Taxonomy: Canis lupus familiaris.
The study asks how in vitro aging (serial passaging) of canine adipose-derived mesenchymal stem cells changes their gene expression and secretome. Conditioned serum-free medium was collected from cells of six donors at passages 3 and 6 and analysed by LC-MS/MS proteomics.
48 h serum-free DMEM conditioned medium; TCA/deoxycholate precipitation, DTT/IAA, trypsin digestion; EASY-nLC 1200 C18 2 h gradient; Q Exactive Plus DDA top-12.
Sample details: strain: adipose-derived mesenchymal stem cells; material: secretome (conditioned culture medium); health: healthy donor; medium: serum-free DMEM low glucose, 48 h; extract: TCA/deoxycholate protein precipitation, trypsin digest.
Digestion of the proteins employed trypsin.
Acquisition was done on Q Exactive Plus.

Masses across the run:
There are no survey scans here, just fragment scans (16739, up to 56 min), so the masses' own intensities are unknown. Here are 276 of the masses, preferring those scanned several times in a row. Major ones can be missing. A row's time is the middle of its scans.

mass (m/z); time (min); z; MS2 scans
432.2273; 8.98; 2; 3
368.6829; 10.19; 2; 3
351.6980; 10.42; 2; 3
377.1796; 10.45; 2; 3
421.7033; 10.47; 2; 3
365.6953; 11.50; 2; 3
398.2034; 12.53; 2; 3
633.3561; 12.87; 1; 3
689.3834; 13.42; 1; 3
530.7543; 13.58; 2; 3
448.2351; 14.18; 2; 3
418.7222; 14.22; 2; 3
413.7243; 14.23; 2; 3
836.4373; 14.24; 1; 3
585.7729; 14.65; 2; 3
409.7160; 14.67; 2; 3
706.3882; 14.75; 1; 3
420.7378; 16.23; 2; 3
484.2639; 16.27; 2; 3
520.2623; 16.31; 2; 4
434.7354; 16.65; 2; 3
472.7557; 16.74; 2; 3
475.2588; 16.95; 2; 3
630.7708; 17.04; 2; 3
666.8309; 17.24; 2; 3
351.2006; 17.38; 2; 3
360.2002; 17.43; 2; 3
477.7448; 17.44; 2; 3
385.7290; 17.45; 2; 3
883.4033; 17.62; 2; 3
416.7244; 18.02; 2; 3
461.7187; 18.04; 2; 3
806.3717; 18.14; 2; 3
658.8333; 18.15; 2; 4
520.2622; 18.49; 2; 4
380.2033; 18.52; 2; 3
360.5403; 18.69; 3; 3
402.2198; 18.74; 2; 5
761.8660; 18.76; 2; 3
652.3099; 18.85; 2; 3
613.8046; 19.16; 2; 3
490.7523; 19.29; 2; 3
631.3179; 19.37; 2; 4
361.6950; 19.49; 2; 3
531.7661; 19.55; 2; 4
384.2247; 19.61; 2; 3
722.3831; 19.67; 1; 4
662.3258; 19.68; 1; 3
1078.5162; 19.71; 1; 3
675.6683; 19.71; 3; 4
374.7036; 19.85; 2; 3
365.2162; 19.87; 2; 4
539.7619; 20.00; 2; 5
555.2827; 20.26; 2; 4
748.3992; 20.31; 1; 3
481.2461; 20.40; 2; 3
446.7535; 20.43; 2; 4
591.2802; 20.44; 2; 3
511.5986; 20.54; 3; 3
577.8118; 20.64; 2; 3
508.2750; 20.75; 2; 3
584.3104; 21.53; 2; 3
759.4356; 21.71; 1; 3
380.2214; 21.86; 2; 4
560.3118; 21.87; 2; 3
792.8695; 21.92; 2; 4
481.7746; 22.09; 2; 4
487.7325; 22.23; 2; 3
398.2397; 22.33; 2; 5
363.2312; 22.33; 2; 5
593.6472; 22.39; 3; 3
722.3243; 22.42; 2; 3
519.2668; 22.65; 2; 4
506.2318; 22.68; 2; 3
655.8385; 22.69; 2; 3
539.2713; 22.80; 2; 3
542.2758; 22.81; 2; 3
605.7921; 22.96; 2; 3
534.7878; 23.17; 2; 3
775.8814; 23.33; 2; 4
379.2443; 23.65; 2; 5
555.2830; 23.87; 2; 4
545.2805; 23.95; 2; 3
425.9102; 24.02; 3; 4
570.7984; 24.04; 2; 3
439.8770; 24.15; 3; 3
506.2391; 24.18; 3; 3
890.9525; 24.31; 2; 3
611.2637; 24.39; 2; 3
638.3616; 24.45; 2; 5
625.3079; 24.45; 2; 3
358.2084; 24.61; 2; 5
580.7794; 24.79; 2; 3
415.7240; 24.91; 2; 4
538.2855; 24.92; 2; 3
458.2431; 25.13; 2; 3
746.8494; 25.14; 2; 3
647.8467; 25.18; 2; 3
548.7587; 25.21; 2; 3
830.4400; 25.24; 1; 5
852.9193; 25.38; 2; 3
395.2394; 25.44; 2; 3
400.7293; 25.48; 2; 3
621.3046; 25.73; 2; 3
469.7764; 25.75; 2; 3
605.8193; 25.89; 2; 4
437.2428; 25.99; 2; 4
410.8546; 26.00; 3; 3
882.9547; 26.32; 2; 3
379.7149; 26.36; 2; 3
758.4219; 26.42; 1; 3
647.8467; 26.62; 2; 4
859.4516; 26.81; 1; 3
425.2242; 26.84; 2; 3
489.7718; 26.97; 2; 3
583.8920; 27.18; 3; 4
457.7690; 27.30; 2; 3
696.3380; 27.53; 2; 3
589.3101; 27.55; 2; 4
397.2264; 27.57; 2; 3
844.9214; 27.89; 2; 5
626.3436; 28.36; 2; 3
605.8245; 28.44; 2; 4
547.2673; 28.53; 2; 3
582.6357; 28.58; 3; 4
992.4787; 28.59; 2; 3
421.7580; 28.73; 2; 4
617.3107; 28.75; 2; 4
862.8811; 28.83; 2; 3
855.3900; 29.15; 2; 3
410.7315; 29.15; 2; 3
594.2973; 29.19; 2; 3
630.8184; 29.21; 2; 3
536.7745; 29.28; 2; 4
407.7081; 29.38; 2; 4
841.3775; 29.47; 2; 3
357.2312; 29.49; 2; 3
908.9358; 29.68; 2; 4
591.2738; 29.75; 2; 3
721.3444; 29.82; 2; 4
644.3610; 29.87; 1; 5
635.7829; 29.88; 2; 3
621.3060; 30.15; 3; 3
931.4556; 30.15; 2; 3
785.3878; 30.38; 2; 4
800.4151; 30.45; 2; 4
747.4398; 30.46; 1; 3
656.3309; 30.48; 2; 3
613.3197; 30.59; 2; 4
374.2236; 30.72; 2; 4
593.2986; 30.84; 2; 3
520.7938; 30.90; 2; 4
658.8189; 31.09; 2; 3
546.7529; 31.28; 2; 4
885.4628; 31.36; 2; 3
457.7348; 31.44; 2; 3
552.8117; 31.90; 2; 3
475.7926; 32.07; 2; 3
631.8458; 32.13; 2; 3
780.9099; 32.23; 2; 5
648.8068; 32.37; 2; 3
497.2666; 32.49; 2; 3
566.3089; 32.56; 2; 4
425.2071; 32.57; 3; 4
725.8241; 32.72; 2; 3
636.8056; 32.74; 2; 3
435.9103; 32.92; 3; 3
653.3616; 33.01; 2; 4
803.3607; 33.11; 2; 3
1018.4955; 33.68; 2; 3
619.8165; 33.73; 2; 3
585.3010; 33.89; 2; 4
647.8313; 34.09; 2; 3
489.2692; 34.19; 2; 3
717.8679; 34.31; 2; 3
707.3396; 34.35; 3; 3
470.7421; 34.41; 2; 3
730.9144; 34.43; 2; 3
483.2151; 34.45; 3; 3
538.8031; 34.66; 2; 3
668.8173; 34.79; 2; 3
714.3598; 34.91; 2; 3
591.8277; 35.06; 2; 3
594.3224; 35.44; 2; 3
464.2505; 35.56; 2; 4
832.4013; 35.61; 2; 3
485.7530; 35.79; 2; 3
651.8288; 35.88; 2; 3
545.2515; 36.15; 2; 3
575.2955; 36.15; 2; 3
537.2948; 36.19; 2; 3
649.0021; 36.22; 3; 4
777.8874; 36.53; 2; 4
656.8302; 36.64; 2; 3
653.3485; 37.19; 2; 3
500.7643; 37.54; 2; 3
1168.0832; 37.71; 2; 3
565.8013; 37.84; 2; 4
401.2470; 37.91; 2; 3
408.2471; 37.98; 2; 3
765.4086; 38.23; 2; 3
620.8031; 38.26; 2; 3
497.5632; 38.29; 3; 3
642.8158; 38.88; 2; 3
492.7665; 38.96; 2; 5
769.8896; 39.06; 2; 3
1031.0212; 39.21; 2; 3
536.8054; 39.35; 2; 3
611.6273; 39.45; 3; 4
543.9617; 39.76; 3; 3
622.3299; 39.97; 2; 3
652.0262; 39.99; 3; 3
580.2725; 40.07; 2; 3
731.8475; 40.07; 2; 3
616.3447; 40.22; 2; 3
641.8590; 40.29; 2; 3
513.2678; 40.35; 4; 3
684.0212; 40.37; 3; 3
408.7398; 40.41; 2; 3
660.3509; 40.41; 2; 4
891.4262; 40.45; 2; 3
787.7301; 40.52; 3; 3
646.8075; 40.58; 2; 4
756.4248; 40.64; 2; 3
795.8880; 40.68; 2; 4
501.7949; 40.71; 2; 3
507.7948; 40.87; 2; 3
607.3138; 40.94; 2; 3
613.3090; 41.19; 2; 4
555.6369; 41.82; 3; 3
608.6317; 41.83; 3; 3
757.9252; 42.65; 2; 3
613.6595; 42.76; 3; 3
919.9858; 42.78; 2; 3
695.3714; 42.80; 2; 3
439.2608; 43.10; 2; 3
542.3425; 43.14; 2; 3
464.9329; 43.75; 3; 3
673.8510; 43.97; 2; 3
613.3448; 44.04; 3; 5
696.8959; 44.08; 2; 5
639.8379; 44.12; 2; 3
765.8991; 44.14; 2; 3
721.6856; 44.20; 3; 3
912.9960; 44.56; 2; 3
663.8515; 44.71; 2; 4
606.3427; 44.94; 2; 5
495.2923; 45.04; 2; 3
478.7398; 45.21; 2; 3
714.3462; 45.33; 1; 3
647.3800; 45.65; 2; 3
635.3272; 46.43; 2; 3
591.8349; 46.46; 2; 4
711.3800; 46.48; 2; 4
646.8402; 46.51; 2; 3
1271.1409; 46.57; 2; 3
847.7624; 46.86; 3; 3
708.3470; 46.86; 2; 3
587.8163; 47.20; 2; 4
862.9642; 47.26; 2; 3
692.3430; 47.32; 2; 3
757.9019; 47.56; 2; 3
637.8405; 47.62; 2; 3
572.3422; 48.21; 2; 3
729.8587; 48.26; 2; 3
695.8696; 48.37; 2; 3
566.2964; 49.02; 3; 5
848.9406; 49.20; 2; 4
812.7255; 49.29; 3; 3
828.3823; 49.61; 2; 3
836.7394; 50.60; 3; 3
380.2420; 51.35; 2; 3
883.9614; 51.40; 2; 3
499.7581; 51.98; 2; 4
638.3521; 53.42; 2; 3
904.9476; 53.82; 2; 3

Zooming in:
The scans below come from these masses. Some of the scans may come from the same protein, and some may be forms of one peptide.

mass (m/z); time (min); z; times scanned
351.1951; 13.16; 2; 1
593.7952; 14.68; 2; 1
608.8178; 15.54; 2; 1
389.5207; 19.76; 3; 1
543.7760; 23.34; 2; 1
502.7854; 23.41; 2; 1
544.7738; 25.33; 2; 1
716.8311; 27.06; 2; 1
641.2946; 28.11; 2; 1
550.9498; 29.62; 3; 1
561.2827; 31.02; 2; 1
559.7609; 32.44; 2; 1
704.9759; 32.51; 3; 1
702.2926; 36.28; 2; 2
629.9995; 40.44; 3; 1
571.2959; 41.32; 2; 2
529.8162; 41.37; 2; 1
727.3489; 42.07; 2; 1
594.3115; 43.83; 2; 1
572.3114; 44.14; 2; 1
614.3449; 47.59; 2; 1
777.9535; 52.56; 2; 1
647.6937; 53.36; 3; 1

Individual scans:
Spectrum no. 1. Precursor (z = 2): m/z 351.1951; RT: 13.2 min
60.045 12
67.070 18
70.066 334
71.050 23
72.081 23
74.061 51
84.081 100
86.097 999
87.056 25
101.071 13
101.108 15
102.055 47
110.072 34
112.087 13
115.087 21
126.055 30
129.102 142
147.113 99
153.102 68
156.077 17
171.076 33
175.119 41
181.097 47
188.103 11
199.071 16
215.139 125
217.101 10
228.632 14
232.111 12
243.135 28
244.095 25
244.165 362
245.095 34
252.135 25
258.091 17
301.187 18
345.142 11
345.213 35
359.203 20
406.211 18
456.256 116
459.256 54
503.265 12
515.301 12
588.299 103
Best hit: LETGGPK, very likely
Source protein: Coiled-coil domain containing 30 (CCDC30, A0A8C0S4J4)
Peak identities:
147.113 y1
244.165 y2
301.187 y3
459.256 y5
588.299 y6
243.135 b2
129.102 y1-H2O
215.139 a2
345.142 internal ETGG
70.066 imm P
74.061 imm T
84.081 imm K-NH3
86.097 imm L/I
101.108 imm K
102.055 imm E

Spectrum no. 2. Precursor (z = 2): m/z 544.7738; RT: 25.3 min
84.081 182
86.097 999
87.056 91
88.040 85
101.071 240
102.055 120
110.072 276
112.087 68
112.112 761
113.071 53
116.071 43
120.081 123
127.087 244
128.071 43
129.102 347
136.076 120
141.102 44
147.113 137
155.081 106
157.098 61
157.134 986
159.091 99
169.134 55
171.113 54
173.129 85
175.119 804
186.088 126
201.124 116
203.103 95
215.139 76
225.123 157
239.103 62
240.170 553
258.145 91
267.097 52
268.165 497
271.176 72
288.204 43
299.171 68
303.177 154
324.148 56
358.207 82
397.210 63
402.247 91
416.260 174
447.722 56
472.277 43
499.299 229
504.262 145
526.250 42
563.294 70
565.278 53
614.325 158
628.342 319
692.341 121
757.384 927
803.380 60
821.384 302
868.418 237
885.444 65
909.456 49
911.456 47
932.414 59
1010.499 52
Best hit: (+26)-LQEEM(ox)LQR, very likely
Source protein: Vimentin (VIM, A0A8C0N8E3)
Peak identities:
175.119 y1
303.177 y2
416.260 y3
563.294 y4
692.341 y5
821.384 y6
268.165 b2
397.210 b3
526.250 b4
499.299 y4-CH4SO
628.342 y5-CH4SO
757.384 y6-CH4SO
803.380 y6-H2O
885.444 y7-CH4SO
932.414 y7-NH3
112.112 a1
240.170 a2
86.097 imm L/I
101.071 imm Q
102.055 imm E
112.087 imm R-NH3

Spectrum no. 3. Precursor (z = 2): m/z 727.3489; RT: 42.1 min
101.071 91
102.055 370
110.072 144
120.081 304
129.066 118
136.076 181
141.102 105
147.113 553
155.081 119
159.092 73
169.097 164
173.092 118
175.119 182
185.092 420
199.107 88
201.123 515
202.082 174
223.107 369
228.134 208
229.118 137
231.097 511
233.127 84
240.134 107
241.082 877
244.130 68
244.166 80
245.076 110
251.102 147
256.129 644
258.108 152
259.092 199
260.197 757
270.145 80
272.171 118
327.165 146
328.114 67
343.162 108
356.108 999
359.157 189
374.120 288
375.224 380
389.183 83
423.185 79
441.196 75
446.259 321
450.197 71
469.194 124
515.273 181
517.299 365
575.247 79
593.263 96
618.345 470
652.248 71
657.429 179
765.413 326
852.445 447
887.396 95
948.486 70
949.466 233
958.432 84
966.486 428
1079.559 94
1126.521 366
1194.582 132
Best hit: EEDLNSFTAADLK with an M+1 precursor, near certain
Source protein: Leukotriene A(4) hydrolase (LTA4H, A0A8C0P7C5)
Peak identities:
147.113 y1
260.197 y2
375.224 y3
446.259 y4
517.299 y5
618.345 y6
765.413 y7
852.445 y8
966.486 y9
259.092 b2
374.120 b3
948.486 y9-H2O
949.466 y9-NH3
241.082 b2-H2O
356.108 b3-H2O
469.194 b4-H2O
102.055 a1
231.097 a2
155.081 internal TA-H2O
173.092 internal TA
201.123 internal DL-CO
202.082 internal NS
228.134 internal LN
229.118 internal DL
244.130 internal TAA
245.076 internal ED
258.108 internal AAD
343.162 internal DLN
359.157 internal TAAD
450.197 internal NSFT
120.081 imm F

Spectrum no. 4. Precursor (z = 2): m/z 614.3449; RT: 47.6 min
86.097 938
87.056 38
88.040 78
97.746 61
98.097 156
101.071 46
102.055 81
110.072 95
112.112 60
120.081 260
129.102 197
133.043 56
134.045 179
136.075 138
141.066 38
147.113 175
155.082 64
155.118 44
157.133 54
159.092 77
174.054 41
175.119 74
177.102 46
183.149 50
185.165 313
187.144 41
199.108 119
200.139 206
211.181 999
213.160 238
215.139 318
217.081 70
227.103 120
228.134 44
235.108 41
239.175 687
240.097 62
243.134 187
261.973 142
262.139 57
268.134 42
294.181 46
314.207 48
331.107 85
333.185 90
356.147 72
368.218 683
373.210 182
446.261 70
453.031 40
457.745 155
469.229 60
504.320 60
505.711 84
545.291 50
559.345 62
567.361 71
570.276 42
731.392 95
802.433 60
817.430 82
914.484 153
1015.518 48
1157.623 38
Best hit: VLTPEELLADK, near certain
Source protein: Eukaryotic translation initiation factor 3 subunit J (EIF3J, A0A8C0NGL3)
Peak identities:
147.113 y1
262.139 y2
446.261 y4
559.345 y5
817.430 y7
914.484 y8
457.745 y8++
213.160 b2
314.207 b3
129.102 y1-H2O
185.165 a2
356.147 internal PEE
469.229 internal PEEL
86.097 imm L/I
88.040 imm D
102.055 imm E

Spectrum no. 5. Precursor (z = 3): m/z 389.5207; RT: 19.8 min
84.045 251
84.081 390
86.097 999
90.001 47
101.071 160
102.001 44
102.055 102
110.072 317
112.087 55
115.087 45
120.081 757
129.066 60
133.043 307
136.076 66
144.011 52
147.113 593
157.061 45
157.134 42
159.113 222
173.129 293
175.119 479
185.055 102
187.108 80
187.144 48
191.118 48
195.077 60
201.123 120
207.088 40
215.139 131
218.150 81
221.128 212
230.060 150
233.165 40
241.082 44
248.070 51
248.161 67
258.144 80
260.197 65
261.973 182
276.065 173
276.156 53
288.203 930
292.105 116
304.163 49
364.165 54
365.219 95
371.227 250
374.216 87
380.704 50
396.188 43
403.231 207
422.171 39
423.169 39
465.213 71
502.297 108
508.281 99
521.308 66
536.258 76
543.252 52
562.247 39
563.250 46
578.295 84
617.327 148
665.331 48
Best hit: TFGDTHPYTK, very likely
Source protein: Leukotriene A(4) hydrolase (LTA4H, A0A8C0P7C5)
Peak identities:
147.113 y1
248.161 y2
508.281 y4
221.128 a2
84.081 imm K-NH3
110.072 imm H
120.081 imm F
136.076 imm Y

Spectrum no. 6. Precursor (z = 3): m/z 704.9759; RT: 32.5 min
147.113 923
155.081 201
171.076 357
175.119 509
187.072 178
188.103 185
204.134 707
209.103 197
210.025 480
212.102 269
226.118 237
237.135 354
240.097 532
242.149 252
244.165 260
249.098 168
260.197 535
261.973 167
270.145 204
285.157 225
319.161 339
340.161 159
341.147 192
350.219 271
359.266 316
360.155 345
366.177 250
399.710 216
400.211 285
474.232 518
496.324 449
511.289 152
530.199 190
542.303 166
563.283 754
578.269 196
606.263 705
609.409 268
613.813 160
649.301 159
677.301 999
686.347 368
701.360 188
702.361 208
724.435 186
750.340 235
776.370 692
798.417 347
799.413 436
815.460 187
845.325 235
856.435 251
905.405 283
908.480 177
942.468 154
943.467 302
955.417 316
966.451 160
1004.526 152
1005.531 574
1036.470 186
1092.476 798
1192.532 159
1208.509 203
Best hit: unassigned

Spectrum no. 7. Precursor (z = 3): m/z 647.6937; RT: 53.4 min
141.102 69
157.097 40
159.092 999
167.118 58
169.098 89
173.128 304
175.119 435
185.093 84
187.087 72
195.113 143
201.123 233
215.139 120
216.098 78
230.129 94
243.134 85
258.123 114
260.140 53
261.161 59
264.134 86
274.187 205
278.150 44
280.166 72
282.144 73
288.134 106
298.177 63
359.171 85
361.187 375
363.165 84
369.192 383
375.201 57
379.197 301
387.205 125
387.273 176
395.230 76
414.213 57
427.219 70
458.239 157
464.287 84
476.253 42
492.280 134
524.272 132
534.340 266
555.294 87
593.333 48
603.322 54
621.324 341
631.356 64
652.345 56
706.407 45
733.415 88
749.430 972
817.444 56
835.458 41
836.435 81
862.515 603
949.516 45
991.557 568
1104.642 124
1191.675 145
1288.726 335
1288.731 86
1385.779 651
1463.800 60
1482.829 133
Best hit: none found

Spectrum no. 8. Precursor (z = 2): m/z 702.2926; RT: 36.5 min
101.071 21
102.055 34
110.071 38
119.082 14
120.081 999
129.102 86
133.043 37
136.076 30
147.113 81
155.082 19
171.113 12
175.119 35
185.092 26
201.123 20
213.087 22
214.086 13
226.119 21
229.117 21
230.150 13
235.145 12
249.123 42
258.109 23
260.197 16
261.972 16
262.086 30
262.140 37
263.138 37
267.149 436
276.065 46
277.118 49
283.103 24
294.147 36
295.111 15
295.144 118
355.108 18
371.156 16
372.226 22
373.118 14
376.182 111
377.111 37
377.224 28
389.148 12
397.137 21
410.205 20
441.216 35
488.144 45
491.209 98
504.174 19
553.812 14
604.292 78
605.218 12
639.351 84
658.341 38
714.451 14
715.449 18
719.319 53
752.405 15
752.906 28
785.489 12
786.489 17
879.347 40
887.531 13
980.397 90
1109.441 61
Best hit: FFETC(cam)DLDNDK, near certain
Source protein: SPARC (SPARC, A0A8I3MWF4)
Peak identities:
147.113 y1
262.140 y2
376.182 y3
491.209 y4
604.292 y5
719.319 y6
879.347 y7
980.397 y8
1109.441 y9
295.144 b2
129.102 y1-H2O
267.149 a2
201.123 internal DL-CO
229.117 internal DL
249.123 internal FE-CO
262.086 internal TC(cam)
276.065 internal C(cam)D
277.118 internal FE
377.111 internal TC(cam)D
389.148 internal C(cam)DL
504.174 internal C(cam)DLD
102.055 imm E
120.081 imm F
133.043 imm C(cam)

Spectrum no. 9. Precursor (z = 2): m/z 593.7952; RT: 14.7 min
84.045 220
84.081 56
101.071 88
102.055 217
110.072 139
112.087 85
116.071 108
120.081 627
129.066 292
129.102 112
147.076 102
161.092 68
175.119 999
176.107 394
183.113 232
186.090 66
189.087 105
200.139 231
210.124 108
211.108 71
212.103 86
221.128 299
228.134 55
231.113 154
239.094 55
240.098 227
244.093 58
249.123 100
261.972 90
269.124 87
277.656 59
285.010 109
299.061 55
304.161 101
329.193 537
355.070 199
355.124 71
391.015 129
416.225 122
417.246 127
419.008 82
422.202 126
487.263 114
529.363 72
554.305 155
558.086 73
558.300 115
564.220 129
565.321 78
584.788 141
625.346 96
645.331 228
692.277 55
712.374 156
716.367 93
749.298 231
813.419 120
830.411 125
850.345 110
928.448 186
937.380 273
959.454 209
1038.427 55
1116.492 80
Best hit: QVENASAAGPSR, near certain
Source protein: Septin 9 (A0A8C0M3Q5)
Peak identities:
175.119 y1
416.225 y4
487.263 y5
558.300 y6
645.331 y7
716.367 y8
830.411 y9
959.454 y10
228.134 b2
210.124 b2-H2O
211.108 b2-NH3
101.071 a1
200.139 a2
584.788 prec-H2O++
84.045 imm E-H2O
102.055 imm E
112.087 imm R-NH3
Apparently also in the isolation window: FTSTGQC(cam)NDR, 2+, precursor 593.25. Ions: b2 249.123, y4 564.220, y5 692.277, y6 749.298, y7 850.345, y8 937.380, y9 1038.427

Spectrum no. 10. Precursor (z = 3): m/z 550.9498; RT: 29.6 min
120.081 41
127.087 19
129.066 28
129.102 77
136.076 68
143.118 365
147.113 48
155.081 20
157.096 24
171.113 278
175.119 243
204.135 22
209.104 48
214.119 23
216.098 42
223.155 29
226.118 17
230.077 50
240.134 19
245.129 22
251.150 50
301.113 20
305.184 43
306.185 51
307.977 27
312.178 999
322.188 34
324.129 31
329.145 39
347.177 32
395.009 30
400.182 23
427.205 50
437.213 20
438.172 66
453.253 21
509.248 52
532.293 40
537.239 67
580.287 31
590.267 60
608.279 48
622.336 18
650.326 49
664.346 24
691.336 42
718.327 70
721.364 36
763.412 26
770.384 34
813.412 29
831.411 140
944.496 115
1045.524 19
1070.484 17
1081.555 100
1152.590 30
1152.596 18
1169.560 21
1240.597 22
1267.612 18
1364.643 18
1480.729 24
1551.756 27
Best hit: not identified

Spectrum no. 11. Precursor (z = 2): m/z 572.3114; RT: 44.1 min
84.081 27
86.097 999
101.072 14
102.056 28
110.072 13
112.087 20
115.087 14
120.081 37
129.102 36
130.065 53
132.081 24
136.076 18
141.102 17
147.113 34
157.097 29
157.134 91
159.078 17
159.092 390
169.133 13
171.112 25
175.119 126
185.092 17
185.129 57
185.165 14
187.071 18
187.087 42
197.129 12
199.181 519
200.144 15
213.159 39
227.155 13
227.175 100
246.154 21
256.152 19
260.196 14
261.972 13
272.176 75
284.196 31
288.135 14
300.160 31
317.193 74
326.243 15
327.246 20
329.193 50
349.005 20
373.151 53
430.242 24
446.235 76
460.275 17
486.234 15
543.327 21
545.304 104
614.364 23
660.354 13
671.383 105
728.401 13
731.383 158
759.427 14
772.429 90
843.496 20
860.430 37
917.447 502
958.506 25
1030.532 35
Best hit: LIGEWVEAAR, near certain
Source protein: Dipeptidyl peptidase 2 (DPP7, A0A8I3PJI1)
Peak identities:
175.119 y1
246.154 y2
317.193 y3
446.235 y4
545.304 y5
731.383 y6
860.430 y7
917.447 y8
1030.532 y9
227.175 b2
284.196 b3
199.181 a2
159.078 internal GE-CO
171.112 internal IG
187.071 internal GE
373.151 internal GEW
486.234 internal IGEW
86.097 imm L/I
102.056 imm E
112.087 imm R-NH3
159.092 imm W

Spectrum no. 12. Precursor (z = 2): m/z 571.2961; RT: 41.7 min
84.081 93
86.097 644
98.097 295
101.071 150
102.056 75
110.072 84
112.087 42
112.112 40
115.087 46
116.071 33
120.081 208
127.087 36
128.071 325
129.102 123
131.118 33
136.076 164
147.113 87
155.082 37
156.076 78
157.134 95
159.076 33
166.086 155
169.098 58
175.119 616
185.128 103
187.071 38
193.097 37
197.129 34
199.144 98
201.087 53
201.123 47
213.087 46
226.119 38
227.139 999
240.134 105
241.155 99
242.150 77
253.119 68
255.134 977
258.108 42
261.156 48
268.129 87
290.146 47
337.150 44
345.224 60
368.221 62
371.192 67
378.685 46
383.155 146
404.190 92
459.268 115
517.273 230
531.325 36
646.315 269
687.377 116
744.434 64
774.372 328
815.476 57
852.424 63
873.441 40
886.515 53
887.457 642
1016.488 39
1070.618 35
Best hit: (+26)-VELQELNDR, very likely
Source protein: Vimentin (VIM, A0A8C0N8E3) (or a close relative)
Peak identities:
175.119 y1
290.146 y2
404.190 y3
517.273 y4
646.315 y5
774.372 y6
887.457 y7
255.134 b2
368.221 b3
378.685 y6-H2O++
98.097 a1
227.139 a2
242.150 internal LQ
258.108 internal QE
371.192 internal ELQ
86.097 imm L/I
101.071 imm Q
102.056 imm E
112.087 imm R-NH3

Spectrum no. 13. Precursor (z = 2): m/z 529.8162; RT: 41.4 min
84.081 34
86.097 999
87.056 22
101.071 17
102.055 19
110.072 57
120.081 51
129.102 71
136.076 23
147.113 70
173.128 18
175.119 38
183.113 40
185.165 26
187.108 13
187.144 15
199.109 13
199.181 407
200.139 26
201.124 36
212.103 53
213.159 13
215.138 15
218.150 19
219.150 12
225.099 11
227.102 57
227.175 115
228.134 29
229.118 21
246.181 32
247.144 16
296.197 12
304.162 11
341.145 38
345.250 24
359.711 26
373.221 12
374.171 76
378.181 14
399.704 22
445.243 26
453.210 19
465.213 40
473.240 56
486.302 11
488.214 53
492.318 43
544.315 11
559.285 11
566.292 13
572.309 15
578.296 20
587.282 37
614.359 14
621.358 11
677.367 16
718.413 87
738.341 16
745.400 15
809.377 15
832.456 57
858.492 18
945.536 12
Best hit: IINPEFVVK, near certain
Source protein: Vitrin (VIT, A0A8C0Z5Q0)
Peak identities:
147.113 y1
246.181 y2
345.250 y3
492.318 y4
621.358 y5
718.413 y6
359.711 y6++
832.456 y7
945.536 y8
227.175 b2
129.102 y1-H2O
199.181 a2
199.109 internal PE-CO
200.139 internal IN-CO
212.103 internal NP
219.150 internal FV-CO
227.102 internal PE
228.134 internal IN
247.144 internal FV
341.145 internal NPE
374.171 internal PEF
473.240 internal PEFV
488.214 internal NPEF
572.309 internal PEFVV
84.081 imm K-NH3
86.097 imm L/I
87.056 imm N
102.055 imm E
120.081 imm F

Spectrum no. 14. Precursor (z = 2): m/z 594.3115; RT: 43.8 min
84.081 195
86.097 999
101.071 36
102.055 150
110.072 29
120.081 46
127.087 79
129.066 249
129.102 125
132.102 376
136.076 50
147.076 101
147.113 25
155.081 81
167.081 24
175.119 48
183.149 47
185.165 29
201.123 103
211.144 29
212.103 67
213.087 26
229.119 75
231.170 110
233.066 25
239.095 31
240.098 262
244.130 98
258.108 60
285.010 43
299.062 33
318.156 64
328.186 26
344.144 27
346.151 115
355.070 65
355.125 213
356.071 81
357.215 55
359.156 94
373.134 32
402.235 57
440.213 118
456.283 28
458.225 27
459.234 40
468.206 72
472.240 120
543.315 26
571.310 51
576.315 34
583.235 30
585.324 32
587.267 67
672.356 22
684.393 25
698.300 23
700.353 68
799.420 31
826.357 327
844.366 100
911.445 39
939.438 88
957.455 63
Best hit: EQDIDKDLVI, near certain
Source protein: SPARC (SPARC, A0A8I3MWF4)
Peak identities:
132.102 y1
231.170 y2
258.108 b2
373.134 b3
844.366 b7
957.455 b8
684.393 y6-H2O
240.098 b2-H2O
355.125 b3-H2O
468.206 b4-H2O
583.235 b5-H2O
826.357 b7-H2O
939.438 b8-H2O
102.055 a1
201.123 internal DI-CO
229.119 internal DI
244.130 internal DK
328.186 internal DLV
344.144 internal DID
357.215 internal IDK
359.156 internal DKD
456.283 internal KDLV
472.240 internal DIDK
84.081 imm K-NH3
86.097 imm L/I
101.071 imm Q

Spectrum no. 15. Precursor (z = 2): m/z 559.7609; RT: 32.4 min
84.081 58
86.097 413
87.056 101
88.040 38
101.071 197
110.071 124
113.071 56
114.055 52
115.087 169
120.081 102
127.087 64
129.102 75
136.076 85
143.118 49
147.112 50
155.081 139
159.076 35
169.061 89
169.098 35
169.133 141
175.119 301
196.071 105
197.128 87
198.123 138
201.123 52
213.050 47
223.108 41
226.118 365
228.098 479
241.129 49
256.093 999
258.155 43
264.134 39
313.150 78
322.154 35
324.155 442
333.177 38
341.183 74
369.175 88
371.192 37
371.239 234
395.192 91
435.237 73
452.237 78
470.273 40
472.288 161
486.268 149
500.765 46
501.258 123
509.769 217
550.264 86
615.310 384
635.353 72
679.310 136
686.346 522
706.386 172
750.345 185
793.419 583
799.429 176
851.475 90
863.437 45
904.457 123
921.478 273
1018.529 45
Best hit: (+26)-DNLAEDIM(ox)R, very likely
Source protein: Vimentin (VIM, A0A8C0N8E3)
Peak identities:
175.119 y1
322.154 y2
435.237 y3
550.264 y4
679.310 y5
750.345 y6
863.437 y7
256.093 b2
369.175 b3
258.155 y2-CH4SO
371.239 y3-CH4SO
486.268 y4-CH4SO
615.310 y5-CH4SO
686.346 y6-CH4SO
799.429 y7-CH4SO
114.055 a1
228.098 a2
341.183 a3
86.097 imm L/I
87.056 imm N
88.040 imm D

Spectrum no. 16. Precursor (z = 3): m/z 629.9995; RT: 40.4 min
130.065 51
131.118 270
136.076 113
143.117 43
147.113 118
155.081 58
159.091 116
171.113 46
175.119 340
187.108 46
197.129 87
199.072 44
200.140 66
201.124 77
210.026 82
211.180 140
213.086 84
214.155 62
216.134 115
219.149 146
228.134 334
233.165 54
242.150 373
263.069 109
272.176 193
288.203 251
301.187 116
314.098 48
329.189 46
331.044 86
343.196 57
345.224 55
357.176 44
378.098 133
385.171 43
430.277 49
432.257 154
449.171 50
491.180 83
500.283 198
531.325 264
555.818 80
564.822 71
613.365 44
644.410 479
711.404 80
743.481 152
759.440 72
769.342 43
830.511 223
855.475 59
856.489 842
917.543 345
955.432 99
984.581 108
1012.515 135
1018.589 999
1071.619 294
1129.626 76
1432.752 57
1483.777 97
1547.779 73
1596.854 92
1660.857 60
Best hit: VQIDM(ox)DVSKPDLTAALR, near certain
Source protein: Vimentin (VIM, A0A8C0N8E3)
Peak identities:
175.119 y1
288.203 y2
430.277 y4
531.325 y5
644.410 y6
759.440 y7
856.489 y8
984.581 y9
1071.619 y10
1432.752 y13
1547.779 y14
1660.857 y15
228.134 b2
1483.777 y14-CH4SO
1596.854 y15-CH4SO
200.140 a2
357.176 internal QID
378.098 internal DM(ox)D
449.171 internal M(ox)DVS
491.180 internal IDM(ox)D

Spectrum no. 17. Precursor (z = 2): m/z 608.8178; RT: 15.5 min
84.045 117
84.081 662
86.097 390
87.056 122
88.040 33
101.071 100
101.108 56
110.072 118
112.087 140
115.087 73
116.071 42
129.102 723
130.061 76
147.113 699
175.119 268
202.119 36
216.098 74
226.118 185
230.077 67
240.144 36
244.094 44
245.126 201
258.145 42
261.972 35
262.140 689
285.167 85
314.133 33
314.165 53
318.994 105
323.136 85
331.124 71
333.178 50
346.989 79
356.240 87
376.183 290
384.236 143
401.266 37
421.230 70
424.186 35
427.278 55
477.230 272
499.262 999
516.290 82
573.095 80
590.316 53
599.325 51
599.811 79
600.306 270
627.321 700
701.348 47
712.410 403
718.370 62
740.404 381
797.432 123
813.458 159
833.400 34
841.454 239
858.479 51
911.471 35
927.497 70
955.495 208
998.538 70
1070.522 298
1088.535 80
Best hit: RQVDQLTNDK, near certain
Source protein: Vimentin (VIM, A0A8C0N8E3)
Peak identities:
147.113 y1
262.140 y2
376.183 y3
477.230 y4
590.316 y5
718.370 y6
833.400 y7
285.167 b2
384.236 b3
499.262 b4
627.321 b5
314.165 b5++
740.404 b6
841.454 b7
421.230 b7++
955.495 b8
1070.522 b9
129.102 y1-H2O
701.348 y6-NH3
356.240 a3
599.325 a5
712.410 a6
813.458 a7
927.497 a8
599.811 prec-H2O++
600.306 prec-NH3++
216.098 internal TN
230.077 internal ND
244.094 internal DQ
331.124 internal TND
84.045 imm Q-NH3
84.081 imm K-NH3
86.097 imm L/I
87.056 imm N
88.040 imm D
101.071 imm Q
101.108 imm K
112.087 imm R-NH3

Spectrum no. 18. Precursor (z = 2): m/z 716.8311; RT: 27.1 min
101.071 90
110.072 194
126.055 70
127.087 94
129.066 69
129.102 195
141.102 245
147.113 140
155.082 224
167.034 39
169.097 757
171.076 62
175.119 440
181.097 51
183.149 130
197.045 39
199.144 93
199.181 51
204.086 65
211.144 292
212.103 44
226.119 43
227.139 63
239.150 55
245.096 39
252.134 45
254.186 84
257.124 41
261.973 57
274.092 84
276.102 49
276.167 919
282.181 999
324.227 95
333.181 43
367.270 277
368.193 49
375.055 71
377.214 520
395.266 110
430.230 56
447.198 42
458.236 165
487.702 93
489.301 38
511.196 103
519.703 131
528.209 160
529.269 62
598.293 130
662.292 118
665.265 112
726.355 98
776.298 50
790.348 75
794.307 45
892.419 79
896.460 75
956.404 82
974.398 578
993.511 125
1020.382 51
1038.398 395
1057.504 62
Best hit: APLIPM(ox)EHC(triox)TTR, likely; APLIP(ox)MEHC(triox)TTR, long shot
Positional isomers that this scan does not fully resolve.
Source protein: SPARC (SPARC, A0A8I3MWF4)
Peak identities (top candidate):
175.119 y1
276.167 y2
377.214 y3
528.209 y4
665.265 y5
794.307 y6
1038.398 y8
519.703 y8++
169.097 b2
282.181 b3
395.266 b4
776.298 y6-H2O
974.398 y8-CH4SO
1020.382 y8-H2O
487.702 y8-CH4SO++
141.102 a2
254.186 a3
367.270 a4
183.149 internal PL-CO
211.144 internal PL
245.096 internal PM(ox)
324.227 internal PLI
511.196 internal PM(ox)EH
110.072 imm H

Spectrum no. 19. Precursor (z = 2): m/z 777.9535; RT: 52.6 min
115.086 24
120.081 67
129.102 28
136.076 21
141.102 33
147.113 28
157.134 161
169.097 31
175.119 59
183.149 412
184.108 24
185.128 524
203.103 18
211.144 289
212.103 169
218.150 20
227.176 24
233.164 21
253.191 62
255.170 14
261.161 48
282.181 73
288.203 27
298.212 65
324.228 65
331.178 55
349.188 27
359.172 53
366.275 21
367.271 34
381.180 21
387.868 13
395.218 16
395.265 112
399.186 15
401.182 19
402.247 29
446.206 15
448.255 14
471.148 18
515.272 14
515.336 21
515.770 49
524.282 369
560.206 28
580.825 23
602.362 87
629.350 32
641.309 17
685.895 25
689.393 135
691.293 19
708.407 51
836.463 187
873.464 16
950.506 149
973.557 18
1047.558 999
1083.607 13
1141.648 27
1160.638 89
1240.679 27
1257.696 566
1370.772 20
Best hit: IALPLPNFSSLNLR, near certain
Source protein: Vimentin (VIM, A0A8C0N8E3)
Peak identities:
175.119 y1
288.203 y2
402.247 y3
602.362 y5
689.393 y6
836.463 y7
950.506 y8
1047.558 y9
524.282 y9++
1160.638 y10
580.825 y10++
1257.696 y11
629.350 y11++
1370.772 y12
685.895 y12++
185.128 b2
298.212 b3
395.265 b4
515.272 y9-H2O++
515.770 y9-NH3++
1240.679 y11-NH3
157.134 a2
367.271 a4
183.149 internal LP-CO
184.108 internal PN-CO
211.144 internal LP
212.103 internal PN
282.181 internal ALP
324.228 internal LPL
359.172 internal PNF
446.206 internal PNFS
120.081 imm F

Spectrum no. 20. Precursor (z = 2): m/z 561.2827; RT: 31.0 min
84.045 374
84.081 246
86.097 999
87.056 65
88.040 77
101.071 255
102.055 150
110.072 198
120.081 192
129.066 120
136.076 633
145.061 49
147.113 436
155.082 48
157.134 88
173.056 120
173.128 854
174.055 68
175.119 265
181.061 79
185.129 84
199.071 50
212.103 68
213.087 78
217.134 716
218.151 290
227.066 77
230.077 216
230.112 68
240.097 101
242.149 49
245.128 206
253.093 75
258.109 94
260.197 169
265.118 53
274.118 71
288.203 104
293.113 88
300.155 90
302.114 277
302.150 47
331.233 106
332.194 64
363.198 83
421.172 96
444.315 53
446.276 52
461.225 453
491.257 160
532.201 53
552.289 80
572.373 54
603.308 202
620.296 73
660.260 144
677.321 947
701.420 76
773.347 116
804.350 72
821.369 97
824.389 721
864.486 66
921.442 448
Best hit: SLPFGEQSTR, near certain
Source protein: Dipeptidyl peptidase 2 (DPP7, A0A8I3PJI1)
Peak identities:
175.119 y1
363.198 y3
491.257 y4
620.296 y5
677.321 y6
824.389 y7
921.442 y8
461.225 y8++
173.128 a2
217.134 internal PF-CO
230.112 internal EQ-CO
240.097 internal EQ-H2O
245.128 internal PF
258.109 internal EQ
302.150 internal PFG
84.045 imm E-H2O
86.097 imm L/I
101.071 imm Q
102.055 imm E
120.081 imm F

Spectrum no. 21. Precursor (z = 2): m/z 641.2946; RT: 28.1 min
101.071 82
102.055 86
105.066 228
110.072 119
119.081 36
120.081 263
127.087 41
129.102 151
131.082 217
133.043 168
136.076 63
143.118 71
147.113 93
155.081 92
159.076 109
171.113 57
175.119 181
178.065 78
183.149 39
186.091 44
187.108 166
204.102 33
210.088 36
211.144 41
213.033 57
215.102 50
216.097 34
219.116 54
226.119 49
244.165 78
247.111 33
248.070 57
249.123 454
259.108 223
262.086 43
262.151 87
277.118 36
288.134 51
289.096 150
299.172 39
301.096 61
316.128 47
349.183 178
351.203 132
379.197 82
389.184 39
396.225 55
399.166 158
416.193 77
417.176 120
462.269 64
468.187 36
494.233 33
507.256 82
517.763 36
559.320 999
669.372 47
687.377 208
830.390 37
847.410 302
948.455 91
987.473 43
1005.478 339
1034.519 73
Best hit: EFGTC(cam)QPLSSR, very likely
Source protein: Dipeptidyl peptidase 2 (DPP7, A0A8I3PJI1)
Peak identities:
175.119 y1
262.151 y2
349.183 y3
462.269 y4
559.320 y5
687.377 y6
847.410 y7
948.455 y8
1005.478 y9
277.118 b2
669.372 y6-H2O
830.390 y7-NH3
987.473 y9-H2O
494.233 y9-H2O++
259.108 b2-H2O
316.128 b3-H2O
417.176 b4-H2O
102.055 a1
249.123 a2
131.082 internal GT-CO
159.076 internal GT
183.149 internal PL-CO
211.144 internal PL
226.119 internal QP
262.086 internal TC(cam)
289.096 internal C(cam)Q
101.071 imm Q
120.081 imm F
133.043 imm C(cam)

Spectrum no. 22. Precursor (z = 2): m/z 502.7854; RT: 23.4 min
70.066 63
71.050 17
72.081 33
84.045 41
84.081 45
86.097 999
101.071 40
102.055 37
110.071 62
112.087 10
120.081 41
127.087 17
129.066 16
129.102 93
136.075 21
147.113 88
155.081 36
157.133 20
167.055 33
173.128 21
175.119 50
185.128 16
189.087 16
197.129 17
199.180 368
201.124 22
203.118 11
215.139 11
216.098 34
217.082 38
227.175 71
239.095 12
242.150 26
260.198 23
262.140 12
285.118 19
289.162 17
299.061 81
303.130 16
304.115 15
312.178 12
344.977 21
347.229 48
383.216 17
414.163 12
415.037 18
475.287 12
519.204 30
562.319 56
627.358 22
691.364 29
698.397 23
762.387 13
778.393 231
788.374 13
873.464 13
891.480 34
Best hit: LLSESQSIK, near certain
Source protein: Dipeptidyl peptidase 2 (DPP7, A0A8I3PJI1)
Peak identities:
147.113 y1
260.198 y2
347.229 y3
475.287 y4
562.319 y5
691.364 y6
778.393 y7
891.480 y8
227.175 b2
129.102 y1-H2O
873.464 y8-H2O
199.180 a2
173.128 internal LS-CO
189.087 internal SE-CO
201.124 internal LS
216.098 internal SQ
217.082 internal SE
285.118 internal SQS-H2O
303.130 internal SQS
304.115 internal SES
84.045 imm E-H2O
84.081 imm K-NH3
86.097 imm L/I
101.071 imm Q
102.055 imm E

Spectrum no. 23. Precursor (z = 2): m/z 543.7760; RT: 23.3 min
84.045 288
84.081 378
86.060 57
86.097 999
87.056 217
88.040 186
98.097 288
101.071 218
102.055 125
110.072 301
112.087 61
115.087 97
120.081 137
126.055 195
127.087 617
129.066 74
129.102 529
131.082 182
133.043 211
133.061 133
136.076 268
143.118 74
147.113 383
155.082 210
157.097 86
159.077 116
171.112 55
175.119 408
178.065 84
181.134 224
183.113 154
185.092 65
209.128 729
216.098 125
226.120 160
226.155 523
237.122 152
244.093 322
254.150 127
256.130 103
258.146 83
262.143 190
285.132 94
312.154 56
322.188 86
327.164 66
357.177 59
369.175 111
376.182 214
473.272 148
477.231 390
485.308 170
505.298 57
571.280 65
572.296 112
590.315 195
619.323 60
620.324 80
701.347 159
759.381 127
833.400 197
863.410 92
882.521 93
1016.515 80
Relative to scan 17, the neutral mass is about 130.08 Da lighter. Shared peaks include that scan's y1, y2, y3, y4, y5 and y7. Shifted by that mass: that scan's b2 to 155.082 (b1 here), b3 to 254.150 (b2 here), b4 to 369.175 (b3 here).
Best hit: (+26)-QVDQLTNDK, very likely
Source protein: Vimentin (VIM, A0A8C0N8E3)
Peak identities:
147.113 y1
262.143 y2
376.182 y3
477.231 y4
590.315 y5
833.400 y7
155.082 b1
254.150 b2
369.175 b3
129.102 y1-H2O
701.347 y6-NH3
237.122 b2-NH3
127.087 a1
226.155 a2
357.177 internal DQL
84.045 imm Q-NH3
84.081 imm K-NH3
86.097 imm L/I
87.056 imm N
88.040 imm D
101.071 imm Q

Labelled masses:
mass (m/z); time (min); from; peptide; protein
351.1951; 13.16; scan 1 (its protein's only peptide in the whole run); LETGGPK; CCDC30 (rests on one peptide)
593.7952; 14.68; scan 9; QVENASAAGPSR; Septin 9 (A0A8C0M3Q5)
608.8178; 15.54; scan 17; RQVDQLTNDK; VIM
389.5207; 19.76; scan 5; TFGDTHPYTK; LTA4H
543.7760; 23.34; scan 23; (+26)-QVDQLTNDK; VIM
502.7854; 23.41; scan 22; LLSESQSIK; DPP7
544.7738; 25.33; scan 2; (+26)-LQEEM(ox)LQR; VIM
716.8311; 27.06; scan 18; APLIPM(ox)EHC(triox)TTR (site uncertain); SPARC
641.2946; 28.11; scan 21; EFGTC(cam)QPLSSR; DPP7
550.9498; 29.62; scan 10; not assigned; -
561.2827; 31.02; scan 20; SLPFGEQSTR; DPP7
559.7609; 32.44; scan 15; (+26)-DNLAEDIM(ox)R; VIM
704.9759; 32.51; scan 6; not assigned; -
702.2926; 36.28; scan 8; FFETC(cam)DLDNDK; SPARC
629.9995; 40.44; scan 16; VQIDM(ox)DVSKPDLTAALR; VIM
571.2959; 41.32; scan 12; (+26)-VELQELNDR; VIM (or a close relative)
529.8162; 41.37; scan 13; IINPEFVVK; VIT
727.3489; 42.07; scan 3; EEDLNSFTAADLK with an M+1 precursor; LTA4H
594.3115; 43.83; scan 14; EQDIDKDLVI; SPARC
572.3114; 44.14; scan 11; LIGEWVEAAR; DPP7
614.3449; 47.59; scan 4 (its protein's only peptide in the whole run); VLTPEELLADK; EIF3J (rests on one peptide)
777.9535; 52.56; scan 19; IALPLPNFSSLNLR; VIM
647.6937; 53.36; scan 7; not assigned; -

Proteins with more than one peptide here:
- Scans 2, 12, 15, 16, 17, 19 and 23: 7 peptides of Vimentin (VIM, A0A8C0N8E3). These scans cover residues 105-113, 159-168, 176-184, 189-196, 254-270 and 411-424 of its 466 residues. 1 of the peptides could also come from a close relative.
- Scans 3 and 5: 2 peptides of Leukotriene A(4) hydrolase (LTA4H, A0A8C0P7C5). These scans cover residues 446-455 and 571-583 of its 701 residues.
- Scans 8, 14 and 18: 3 peptides of SPARC (SPARC, A0A8I3MWF4). These scans cover residues 276-298 and 313-322 of its 322 residues.
- Scans 11, 20, 21 and 22: 4 peptides of Dipeptidyl peptidase 2 (DPP7, A0A8I3PJI1). These scans cover residues 161-170, 290-300, 344-352 and 516-525 of its 540 residues.